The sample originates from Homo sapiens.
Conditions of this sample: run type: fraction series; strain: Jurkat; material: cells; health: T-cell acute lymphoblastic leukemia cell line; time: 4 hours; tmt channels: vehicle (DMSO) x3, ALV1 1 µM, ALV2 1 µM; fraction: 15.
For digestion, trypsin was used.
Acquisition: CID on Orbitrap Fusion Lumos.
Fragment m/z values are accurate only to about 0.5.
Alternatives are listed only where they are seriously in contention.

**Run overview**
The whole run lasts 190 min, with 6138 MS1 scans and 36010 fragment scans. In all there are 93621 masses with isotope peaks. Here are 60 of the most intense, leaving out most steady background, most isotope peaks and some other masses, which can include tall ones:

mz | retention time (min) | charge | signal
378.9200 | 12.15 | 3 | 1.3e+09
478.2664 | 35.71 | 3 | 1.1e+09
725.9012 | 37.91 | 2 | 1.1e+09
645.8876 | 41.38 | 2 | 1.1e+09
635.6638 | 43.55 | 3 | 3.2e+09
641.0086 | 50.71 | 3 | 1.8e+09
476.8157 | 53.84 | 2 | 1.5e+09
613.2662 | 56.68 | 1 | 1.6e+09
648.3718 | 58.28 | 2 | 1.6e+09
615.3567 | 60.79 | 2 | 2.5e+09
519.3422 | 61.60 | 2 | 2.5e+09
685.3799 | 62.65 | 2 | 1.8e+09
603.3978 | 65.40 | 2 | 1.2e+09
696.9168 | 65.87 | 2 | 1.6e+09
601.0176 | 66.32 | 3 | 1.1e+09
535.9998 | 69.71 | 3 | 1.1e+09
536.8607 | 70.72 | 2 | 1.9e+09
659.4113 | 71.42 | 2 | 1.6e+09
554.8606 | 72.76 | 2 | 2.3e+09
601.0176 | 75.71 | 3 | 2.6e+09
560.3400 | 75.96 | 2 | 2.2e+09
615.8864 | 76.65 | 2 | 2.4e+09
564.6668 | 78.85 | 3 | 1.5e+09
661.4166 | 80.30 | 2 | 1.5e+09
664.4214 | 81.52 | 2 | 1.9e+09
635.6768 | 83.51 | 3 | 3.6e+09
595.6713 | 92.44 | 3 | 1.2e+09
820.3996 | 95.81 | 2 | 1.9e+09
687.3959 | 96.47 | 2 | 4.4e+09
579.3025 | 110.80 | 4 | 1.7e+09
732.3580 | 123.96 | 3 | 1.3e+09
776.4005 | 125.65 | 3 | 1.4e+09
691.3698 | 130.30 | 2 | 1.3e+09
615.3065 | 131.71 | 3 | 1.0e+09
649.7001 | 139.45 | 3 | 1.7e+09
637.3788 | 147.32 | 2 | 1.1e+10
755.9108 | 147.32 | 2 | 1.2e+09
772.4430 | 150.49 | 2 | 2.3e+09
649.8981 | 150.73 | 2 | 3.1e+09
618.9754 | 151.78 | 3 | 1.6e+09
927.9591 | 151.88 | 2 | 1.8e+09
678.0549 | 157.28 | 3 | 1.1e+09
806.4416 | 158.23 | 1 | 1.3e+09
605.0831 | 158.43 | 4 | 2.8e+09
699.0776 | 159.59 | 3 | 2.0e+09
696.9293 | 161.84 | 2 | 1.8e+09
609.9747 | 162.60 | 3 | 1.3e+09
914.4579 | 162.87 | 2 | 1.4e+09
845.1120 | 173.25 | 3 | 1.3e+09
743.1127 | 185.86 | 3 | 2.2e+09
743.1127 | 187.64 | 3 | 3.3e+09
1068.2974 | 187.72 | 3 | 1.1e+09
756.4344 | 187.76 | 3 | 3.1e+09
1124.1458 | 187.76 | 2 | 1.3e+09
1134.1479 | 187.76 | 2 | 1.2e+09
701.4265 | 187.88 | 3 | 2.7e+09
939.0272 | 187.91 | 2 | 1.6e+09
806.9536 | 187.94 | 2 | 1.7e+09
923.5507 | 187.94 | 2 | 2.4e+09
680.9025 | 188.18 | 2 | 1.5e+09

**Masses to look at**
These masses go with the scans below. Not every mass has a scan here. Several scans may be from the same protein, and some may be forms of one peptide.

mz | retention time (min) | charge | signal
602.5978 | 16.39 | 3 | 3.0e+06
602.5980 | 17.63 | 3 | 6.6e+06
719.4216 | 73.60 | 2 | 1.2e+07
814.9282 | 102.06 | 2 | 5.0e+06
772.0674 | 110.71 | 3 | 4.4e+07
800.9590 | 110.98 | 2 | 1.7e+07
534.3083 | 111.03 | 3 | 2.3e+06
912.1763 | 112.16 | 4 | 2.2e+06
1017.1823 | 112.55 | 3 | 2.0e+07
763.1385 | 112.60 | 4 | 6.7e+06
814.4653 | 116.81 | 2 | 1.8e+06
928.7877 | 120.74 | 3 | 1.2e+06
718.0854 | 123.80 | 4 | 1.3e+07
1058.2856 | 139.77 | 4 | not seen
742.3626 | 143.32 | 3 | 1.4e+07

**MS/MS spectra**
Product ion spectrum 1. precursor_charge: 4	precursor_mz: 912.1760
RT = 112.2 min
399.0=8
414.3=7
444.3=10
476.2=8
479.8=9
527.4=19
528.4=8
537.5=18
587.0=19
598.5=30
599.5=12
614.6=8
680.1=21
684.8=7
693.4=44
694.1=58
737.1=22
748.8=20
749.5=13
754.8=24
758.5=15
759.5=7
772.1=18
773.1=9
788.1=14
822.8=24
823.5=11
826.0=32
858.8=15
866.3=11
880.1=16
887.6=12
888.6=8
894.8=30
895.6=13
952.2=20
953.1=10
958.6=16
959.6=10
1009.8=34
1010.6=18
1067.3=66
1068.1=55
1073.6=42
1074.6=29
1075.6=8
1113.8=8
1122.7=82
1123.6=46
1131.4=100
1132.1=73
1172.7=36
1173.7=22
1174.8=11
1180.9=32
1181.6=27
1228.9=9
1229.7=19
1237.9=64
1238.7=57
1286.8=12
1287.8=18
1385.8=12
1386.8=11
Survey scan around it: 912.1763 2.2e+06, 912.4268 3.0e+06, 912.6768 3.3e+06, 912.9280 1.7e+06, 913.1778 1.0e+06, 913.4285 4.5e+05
Annotated peaks: 414.3 (b2), 527.4 (b3), 528.4 (b3 isotope), 598.5 (b4), 599.5 (b4 isotope), 614.6 (y8^2), 680.1 (y9^2), 758.5 (b5), 759.5 (b5 isotope), 772.1 (y11^2), 858.8 (y21^3), 887.6 (b6), 888.6 (b6 isotope), 894.8 (y14^2), 952.2 (y15^2), 958.6 (b7 or b16^2), 1009.8 (y16^2), 1067.3 (y17^2), 1073.6 (b8), 1074.6 (b8 isotope), 1131.4 (y18^2), 1172.7 (b9), 1173.7 (b9 isotope), 1180.9 (y19^2), 1237.9 (y20^2), 1286.8 (b10), 1385.8 (b11), 1386.8 (b11 isotope)
Call: (+229.16)-ALLAC(+57.02)EADVNVQDDDGSTALMC(+57.02)AC(+57.02)EHGHK(+229.16) 99%
Protein: KN motif and ankyrin repeat domain-containing protein 2 (KANK2, Q63ZY3)

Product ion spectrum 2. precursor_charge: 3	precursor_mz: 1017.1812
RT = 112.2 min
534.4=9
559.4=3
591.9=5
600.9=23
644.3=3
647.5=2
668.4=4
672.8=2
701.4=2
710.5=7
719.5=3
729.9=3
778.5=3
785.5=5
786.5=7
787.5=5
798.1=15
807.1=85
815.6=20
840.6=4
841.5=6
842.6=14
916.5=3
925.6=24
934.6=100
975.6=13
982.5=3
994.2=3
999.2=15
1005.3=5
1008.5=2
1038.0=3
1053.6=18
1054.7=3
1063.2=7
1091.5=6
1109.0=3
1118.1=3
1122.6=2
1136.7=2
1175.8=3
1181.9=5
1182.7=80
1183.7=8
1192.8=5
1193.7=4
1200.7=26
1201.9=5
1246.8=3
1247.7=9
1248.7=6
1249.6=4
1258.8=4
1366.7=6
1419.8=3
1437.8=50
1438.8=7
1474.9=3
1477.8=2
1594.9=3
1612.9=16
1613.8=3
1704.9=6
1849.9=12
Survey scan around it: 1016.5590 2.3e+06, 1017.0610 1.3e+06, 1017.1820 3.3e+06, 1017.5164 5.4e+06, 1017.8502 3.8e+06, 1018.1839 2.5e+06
Annotated peaks: 534.4 (y3), 600.9 (y10^2), 647.5 (y4), 729.9 (y14^2), 778.5 (b6), 798.1 (y16-H2O^2), 807.1 (y16^2), 815.6 (y6), 842.6 (y17^2), 916.5 (b19-H2O^2), 925.6 (b7 or b19^2), 934.6 (y19^2), 975.6 (y7), 982.5 (b8), 999.2 (y20^2), 1038.0 (b22^2), 1053.6 (b9), 1054.7 (b9 isotope), 1063.2 (y22^2), 1109.0 (b23-H2O^2), 1118.1 (b23^2), 1136.7 (y23^2), 1182.7 (b10), 1200.7 (y10), 1201.9 (y10 isotope), 1366.7 (b12), 1419.8 (b13-H2O), 1437.8 (b13), 1438.8 (b13 isotope), 1594.9 (y16-H2O), 1612.9 (y16), 1613.8 (y16 isotope), 1849.9 (b19)
Call: (+229.16)-SISSSSFGAEPSAPGGGGSPGAC(+57.02)PALGTK(+229.16) 99%
Protein: Reticulon-3 (RTN3, O95197)

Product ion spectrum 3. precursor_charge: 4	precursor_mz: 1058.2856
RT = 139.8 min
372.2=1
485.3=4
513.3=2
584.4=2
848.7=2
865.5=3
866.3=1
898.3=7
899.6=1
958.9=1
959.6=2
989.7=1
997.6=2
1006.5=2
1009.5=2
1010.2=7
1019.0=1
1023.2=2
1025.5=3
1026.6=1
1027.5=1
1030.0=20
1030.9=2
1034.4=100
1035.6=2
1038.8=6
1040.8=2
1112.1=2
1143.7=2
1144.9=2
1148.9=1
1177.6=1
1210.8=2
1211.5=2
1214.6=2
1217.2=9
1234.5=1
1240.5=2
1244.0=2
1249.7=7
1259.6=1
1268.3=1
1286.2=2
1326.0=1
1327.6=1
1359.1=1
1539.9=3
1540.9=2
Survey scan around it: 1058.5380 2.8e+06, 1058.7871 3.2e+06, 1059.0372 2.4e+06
Annotated peaks: 485.3 (b3), 865.5 (y23-H3PO4^3), 997.6 (b26-H3PO4^3), 1006.5 (b25^3), 1030.0 (y8 or b26^3), 1035.6 (b27-H3PO4^3), 1038.8 (b8), 1217.2 (y31^3), 1249.7 (y32^3), 1286.2 (b22-H3PO4^2), 1539.9 (b12), 1540.9 (b12 isotope)
Call: (+229.16)-AAIPPPVYEEQDRPRS(+79.97)PTGPSNSFLANMGGTVAHK(+229.16) 75%; alternatively another sequence or form 25%
Protein: Splicing factor 45 (RBM17, Q96I25), if the peptide is right

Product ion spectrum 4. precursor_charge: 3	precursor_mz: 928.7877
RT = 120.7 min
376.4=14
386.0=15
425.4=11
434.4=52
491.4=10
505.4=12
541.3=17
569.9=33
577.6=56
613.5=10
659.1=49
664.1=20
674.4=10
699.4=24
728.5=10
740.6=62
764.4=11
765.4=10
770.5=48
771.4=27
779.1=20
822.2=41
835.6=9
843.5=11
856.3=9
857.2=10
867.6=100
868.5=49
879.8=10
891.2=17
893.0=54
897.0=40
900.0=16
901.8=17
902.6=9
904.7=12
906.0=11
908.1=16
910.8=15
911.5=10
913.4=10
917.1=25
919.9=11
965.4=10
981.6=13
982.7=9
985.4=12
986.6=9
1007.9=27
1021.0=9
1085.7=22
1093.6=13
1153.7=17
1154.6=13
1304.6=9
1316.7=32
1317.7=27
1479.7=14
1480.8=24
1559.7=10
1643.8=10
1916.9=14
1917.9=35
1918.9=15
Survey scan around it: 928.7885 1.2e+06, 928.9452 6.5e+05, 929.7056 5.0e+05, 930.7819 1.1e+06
Annotated peaks: 376.4 (y1), 386.0 (y5^2), 434.4 (y6^2), 491.4 (y7^2), 505.4 (y2), 577.6 (b8^2), 659.1 (b9^2), 740.6 (b10^2), 770.5 (y5), 771.4 (y5 isotope), 822.2 (b11^2), 867.6 (y6), 868.5 (y6 isotope), 893.0 (b12-H2O^2), 981.6 (y7), 982.7 (y7 isotope), 1007.9 (b14^2), 1153.7 (b8), 1154.6 (b8 isotope), 1304.6 (y9), 1316.7 (b9), 1317.7 (b9 isotope), 1479.7 (b10), 1916.9 (b13)
Call: (+229.16)-YVTM(+15.99)VENAYYYC(+57.02)NPPPAEK(+229.16) picked at isotope +1 95%
Protein: Regulator of nonsense transcripts 2 (UPF2, Q9HAU5)

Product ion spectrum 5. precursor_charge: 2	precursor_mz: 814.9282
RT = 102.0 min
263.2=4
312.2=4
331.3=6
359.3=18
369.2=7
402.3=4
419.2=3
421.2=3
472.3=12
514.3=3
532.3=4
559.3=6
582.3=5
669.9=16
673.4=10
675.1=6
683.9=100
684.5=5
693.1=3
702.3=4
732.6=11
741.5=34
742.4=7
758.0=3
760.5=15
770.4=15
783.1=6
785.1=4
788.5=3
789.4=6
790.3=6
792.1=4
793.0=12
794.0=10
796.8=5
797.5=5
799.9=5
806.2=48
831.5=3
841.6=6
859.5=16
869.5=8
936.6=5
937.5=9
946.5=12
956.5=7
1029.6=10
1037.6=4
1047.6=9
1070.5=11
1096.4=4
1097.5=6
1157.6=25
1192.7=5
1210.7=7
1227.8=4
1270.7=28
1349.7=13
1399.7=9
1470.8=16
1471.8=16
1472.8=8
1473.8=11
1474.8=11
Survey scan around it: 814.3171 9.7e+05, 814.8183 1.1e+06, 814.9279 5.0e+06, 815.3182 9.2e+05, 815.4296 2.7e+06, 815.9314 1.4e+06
Annotated peaks: 263.2 (y2), 331.3 (a1), 359.3 (b1), 402.3 (y3-NH3), 419.2 (y3), 472.3 (b2), 559.3 (b3), 582.3 (y4), 673.4 (b4), 683.9 (b10^2), 732.6 (b11^2 or a5), 760.5 (b5), 770.4 (y6), 806.2 (precursor-H2O^2), 831.5 (a6), 841.6 (b6-H2O), 859.5 (b6), 869.5 (y7), 946.5 (b7), 956.5 (y8), 1029.6 (b8-H2O), 1047.6 (b8), 1070.5 (y9), 1157.6 (y10), 1192.7 (b9-H2O), 1210.7 (b9), 1270.7 (y11), 1349.7 (b10-NH3)
Call: (+229.16)-ELSNSVSTYRPF 99%
Protein: Regulation of nuclear pre-mRNA domain-containing protein 2 (RPRD2, Q5VT52)

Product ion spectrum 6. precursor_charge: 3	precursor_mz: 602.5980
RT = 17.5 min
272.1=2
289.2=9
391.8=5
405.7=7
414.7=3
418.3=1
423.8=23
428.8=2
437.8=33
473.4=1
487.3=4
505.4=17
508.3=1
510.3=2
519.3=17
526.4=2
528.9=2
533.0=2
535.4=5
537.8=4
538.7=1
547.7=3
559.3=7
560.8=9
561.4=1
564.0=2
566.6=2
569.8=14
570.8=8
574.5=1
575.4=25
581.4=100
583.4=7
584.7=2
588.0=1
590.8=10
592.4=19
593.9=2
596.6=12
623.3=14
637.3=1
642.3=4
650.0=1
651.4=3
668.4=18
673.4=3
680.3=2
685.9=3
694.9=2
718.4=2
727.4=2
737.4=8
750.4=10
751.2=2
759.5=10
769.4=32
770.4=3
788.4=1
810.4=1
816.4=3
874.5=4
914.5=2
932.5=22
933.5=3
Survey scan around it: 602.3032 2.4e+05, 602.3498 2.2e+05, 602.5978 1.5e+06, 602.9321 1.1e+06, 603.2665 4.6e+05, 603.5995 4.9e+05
Annotated peaks: 289.2 (y2), 428.8 (b6-H2O^2), 437.8 (b6^2), 487.3 (y4-H2O), 505.4 (y4), 519.3 (b7^2), 535.4 (y8^2), 560.8 (b8-H2O^2), 569.8 (b8^2), 583.4 (y10-H2O^2), 592.4 (y10^2), 596.6 (precursor-H2O^3), 623.3 (b3), 642.3 (b9-H2O^2), 668.4 (y5), 680.3 (b4), 685.9 (b10-H2O^2), 694.9 (b10^2), 737.4 (b5), 750.4 (b11-H2O^2), 759.5 (b11^2), 769.4 (y6), 770.4 (y6 isotope), 816.4 (b12^2), 874.5 (b6), 932.5 (y7), 933.5 (y7 isotope)
Call: (+229.16)-MM(+15.99)N(+0.98)GGHYTYSENR 50%; alternatively (+229.16)-M(+15.99)MN(+0.98)GGHYTYSENR 45%
Protein: Parkinson disease protein 7 (PARK7, Q99497)

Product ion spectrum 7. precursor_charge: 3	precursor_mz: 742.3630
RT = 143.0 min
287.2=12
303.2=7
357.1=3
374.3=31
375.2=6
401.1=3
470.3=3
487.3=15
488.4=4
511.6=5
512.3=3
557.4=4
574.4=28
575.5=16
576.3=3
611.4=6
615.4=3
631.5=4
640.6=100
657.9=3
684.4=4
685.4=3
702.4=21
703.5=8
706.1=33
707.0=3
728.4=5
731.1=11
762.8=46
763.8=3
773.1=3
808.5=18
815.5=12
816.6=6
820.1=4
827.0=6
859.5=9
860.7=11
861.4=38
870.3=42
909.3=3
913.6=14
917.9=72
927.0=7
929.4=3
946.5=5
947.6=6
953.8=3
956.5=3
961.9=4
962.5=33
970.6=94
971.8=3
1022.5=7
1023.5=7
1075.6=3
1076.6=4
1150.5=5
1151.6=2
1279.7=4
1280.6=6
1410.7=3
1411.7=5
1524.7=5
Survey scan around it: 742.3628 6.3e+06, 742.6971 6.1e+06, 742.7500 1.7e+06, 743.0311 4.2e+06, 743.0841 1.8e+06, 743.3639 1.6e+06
Annotated peaks: 303.2 (y2), 374.3 (y3), 375.2 (y3 isotope), 487.3 (b2 or y4), 557.4 (y5-NH3), 574.4 (y5), 615.4 (b3), 640.6 (b8^2), 702.4 (y6), 703.5 (y6 isotope), 706.1 (b9^2), 762.8 (b10^2), 815.5 (y7), 816.6 (y7 isotope), 859.5 (b5), 870.3 (y14^2 or b12^2), 946.5 (y8), 961.9 (b14^2), 1022.5 (b6), 1075.6 (y9), 1150.5 (b7), 1151.6 (b7 isotope), 1279.7 (b8), 1410.7 (b9)
Call: (+229.16)-QEQEDYQEMLQSLAQR 99%
Protein: Regulator of nonsense transcripts 2 (UPF2, Q9HAU5)

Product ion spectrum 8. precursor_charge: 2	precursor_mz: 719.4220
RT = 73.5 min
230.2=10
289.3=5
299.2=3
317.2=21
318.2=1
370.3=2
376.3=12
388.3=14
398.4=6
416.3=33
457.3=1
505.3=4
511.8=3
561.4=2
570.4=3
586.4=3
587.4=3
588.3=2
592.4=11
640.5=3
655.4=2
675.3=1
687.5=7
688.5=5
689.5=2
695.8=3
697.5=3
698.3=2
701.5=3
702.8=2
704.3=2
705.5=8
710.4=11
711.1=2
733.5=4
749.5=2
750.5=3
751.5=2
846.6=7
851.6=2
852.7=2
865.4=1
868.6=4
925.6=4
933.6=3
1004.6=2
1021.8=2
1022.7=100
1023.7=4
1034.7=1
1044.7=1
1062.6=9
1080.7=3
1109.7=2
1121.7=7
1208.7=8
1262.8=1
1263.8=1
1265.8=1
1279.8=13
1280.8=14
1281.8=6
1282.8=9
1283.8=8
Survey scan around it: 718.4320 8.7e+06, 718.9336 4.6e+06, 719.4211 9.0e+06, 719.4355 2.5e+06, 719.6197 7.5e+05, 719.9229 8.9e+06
Annotated peaks: 289.3 (a1), 317.2 (b1), 376.3 (y1), 388.3 (a2), 398.4 (b2-H2O), 416.3 (b2), 505.3 (y2), 511.8 (y7^2), 561.4 (y8^2), 570.4 (b4), 592.4 (y3), 687.5 (y4-H2O), 705.5 (y4), 710.4 (precursor-H2O^2), 733.5 (b5), 846.6 (b6), 851.6 (y5-NH3), 868.6 (y5), 925.6 (y6), 933.6 (b7), 1004.6 (y7-H2O), 1022.7 (y7), 1023.7 (y7 isotope), 1062.6 (b8), 1121.7 (y8)
Call: (+229.16)-SVPGYLSEK(+229.16) 99%
Protein: Ankyrin repeat domain-containing protein 11 (ANKRD11, Q6UB99)

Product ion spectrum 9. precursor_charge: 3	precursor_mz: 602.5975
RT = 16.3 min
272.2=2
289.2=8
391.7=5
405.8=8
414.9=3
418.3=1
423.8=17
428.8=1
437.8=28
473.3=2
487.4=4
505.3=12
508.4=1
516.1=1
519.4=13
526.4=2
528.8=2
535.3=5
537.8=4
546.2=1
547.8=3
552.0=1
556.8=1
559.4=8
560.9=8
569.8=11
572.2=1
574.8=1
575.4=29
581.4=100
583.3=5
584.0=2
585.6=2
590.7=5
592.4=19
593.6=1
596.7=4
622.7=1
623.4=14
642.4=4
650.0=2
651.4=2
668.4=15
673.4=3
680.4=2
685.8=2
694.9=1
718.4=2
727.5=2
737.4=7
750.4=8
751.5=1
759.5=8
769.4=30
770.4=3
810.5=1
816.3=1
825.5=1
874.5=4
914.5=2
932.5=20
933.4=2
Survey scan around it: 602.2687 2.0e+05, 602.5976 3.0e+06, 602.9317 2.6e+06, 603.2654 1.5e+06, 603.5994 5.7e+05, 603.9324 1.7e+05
Annotated peaks: 289.2 (y2), 437.8 (b6^2), 487.4 (y4-H2O), 505.3 (y4), 519.4 (b7^2), 526.4 (y8-H2O^2), 535.3 (y8^2), 560.9 (b8-H2O^2), 569.8 (b8^2), 592.4 (y10^2), 596.7 (precursor-H2O^3), 623.4 (b3), 642.4 (b9-H2O^2), 668.4 (y5), 685.8 (b10-H2O^2), 737.4 (b5), 750.4 (b11-H2O^2), 759.5 (b11^2), 769.4 (y6), 770.4 (y6 isotope), 874.5 (b6), 932.5 (y7), 933.4 (y7 isotope)
Call: (+229.16)-MM(+15.99)N(+0.98)GGHYTYSENR 50%; alternatively (+229.16)-M(+15.99)MN(+0.98)GGHYTYSENR 50%
Protein: Parkinson disease protein 7 (PARK7, Q99497)

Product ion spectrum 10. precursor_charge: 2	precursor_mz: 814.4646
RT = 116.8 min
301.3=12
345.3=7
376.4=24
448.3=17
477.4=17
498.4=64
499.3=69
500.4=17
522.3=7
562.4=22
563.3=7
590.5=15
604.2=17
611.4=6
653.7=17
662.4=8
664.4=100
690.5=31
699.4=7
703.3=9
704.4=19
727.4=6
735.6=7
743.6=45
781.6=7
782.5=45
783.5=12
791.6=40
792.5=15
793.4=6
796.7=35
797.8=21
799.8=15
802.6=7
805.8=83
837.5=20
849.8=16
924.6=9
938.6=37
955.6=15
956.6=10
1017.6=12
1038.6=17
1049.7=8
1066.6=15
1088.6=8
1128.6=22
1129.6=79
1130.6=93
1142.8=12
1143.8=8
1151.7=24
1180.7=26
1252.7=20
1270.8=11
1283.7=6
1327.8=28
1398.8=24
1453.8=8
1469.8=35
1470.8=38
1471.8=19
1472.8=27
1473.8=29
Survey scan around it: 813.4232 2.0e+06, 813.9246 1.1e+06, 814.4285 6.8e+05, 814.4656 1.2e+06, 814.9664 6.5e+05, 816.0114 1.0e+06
Annotated peaks: 301.3 (b1), 376.4 (y1), 448.3 (b2), 477.4 (y2), 562.4 (b3), 563.3 (b3 isotope), 590.5 (y3), 662.4 (a4), 664.4 (y9^2), 690.5 (b4), 704.4 (y4), 791.6 (y5), 792.5 (y5 isotope), 805.8 (precursor-H2O^2), 837.5 (b5), 924.6 (b6), 938.6 (y6), 1038.6 (b7), 1049.7 (y7-NH3), 1066.6 (y7), 1151.7 (b8), 1180.7 (y8), 1252.7 (b9), 1327.8 (y9)
Call: (+229.16)-AFNQFSNLTK(+229.16) 99%
Protein: Zinc finger protein 430 (ZNF430, Q9H8G1) (or a close relative)

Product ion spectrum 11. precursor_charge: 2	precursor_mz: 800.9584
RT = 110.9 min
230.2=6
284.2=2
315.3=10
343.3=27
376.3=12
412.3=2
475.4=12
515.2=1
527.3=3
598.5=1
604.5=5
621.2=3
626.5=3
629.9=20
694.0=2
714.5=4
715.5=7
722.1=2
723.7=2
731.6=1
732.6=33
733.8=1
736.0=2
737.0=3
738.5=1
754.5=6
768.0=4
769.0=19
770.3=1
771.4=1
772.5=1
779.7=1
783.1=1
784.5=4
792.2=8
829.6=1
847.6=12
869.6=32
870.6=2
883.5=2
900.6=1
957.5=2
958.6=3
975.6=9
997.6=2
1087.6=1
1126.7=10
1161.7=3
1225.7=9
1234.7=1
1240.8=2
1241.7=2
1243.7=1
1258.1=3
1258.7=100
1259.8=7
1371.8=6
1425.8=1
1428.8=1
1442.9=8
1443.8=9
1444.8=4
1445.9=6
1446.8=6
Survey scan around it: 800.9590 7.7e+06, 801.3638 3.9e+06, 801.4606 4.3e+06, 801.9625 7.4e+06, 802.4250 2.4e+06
Annotated peaks: 315.3 (a1), 343.3 (b1), 376.3 (y1), 412.3 (a2), 475.4 (y2), 598.5 (a3), 604.5 (y3), 626.5 (b3), 629.9 (y8^2), 714.5 (y4-H2O), 715.5 (y4-NH3), 732.6 (y4), 754.5 (b4), 792.2 (precursor-H2O^2), 829.6 (y5-H2O), 847.6 (y5), 869.6 (b5), 870.6 (b5 isotope), 958.6 (y6-NH3), 975.6 (y6), 997.6 (b6), 1126.7 (b7), 1161.7 (y7), 1225.7 (b8), 1240.8 (y8-H2O), 1258.7 (y8), 1259.8 (y8 isotope)
Call: (+229.16)-LPWQDQEVK(+229.16) 99%
Protein: Regulator of nonsense transcripts 2 (UPF2, Q9HAU5)

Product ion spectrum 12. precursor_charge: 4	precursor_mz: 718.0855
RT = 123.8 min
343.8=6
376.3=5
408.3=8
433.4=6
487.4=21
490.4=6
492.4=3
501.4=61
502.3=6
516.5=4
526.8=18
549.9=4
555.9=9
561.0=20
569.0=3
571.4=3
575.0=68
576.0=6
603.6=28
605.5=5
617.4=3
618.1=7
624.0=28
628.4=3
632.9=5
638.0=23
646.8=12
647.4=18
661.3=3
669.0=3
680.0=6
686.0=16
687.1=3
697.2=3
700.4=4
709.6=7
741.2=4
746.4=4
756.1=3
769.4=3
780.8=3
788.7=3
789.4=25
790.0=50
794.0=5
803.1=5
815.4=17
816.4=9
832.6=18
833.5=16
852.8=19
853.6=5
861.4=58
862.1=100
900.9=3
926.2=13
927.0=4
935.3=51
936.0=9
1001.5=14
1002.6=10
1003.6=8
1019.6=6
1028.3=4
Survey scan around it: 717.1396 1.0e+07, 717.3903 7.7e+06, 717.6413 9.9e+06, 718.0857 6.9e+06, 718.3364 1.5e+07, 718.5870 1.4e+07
Annotated peaks: 376.3 (y1), 408.3 (b5^2), 490.4 (y2), 501.4 (b6^2), 526.8 (y11^3), 555.9 (y12^3), 571.4 (b3), 575.0 (b7^2 or y13^3), 603.6 (b8^2), 605.5 (y3), 624.0 (y14^3), 646.8 (b9^2), 789.4 (y11^2), 815.4 (b5), 816.4 (b5 isotope), 832.6 (b12^2), 861.4 (y13^2), 900.9 (b13^2), 935.3 (y14^2), 1001.5 (b6), 1002.6 (b6 isotope)
Call: (+229.16)-HGFDEWFGSPNC(+57.02)HFGPYDNK(+229.16) 99%
Protein: N-acetylgalactosamine-6-sulfatase (GALNS, P34059)

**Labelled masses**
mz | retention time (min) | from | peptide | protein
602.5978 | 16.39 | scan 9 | (+229.16)-MM(+15.99)N(+0.98)GGHYTYSENR (site uncertain) | PARK7
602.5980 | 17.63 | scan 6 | (+229.16)-MM(+15.99)N(+0.98)GGHYTYSENR (site uncertain) | PARK7
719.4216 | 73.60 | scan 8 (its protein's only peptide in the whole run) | (+229.16)-SVPGYLSEK(+229.16) | ANKRD11 (rests on one peptide)
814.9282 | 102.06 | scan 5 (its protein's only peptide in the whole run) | (+229.16)-ELSNSVSTYRPF | RPRD2 (rests on one peptide)
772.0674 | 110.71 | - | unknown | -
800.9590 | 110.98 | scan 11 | (+229.16)-LPWQDQEVK(+229.16) | UPF2
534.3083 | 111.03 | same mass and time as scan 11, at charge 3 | (+229.16)-LPWQDQEVK(+229.16) | UPF2
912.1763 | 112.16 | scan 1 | (+229.16)-ALLAC(+57.02)EADVNVQDDDGSTALMC(+57.02)AC(+57.02)EHGHK(+229.16) | KANK2
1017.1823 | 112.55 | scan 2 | (+229.16)-SISSSSFGAEPSAPGGGGSPGAC(+57.02)PALGTK(+229.16) | RTN3
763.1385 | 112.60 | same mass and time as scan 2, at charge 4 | (+229.16)-SISSSSFGAEPSAPGGGGSPGAC(+57.02)PALGTK(+229.16) | RTN3
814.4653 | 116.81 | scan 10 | (+229.16)-AFNQFSNLTK(+229.16) | ZNF430 (or a close relative)
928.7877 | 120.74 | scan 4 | (+229.16)-YVTM(+15.99)VENAYYYC(+57.02)NPPPAEK(+229.16) picked at isotope +1 | UPF2
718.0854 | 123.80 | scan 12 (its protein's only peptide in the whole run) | (+229.16)-HGFDEWFGSPNC(+57.02)HFGPYDNK(+229.16) | GALNS (rests on one peptide)
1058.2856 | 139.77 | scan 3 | (+229.16)-AAIPPPVYEEQDRPRS(+79.97)PTGPSNSFLANMGGTVAHK(+229.16) (uncertain) | RBM17, if the peptide is right
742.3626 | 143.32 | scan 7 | (+229.16)-QEQEDYQEMLQSLAQR | UPF2

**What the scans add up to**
- Scans 4, 7 and 11: 3 peptides of Regulator of nonsense transcripts 2 (UPF2, Q9HAU5). These scans cover residues 744-762, 798-806 and 1223-1238 of its 1272 residues.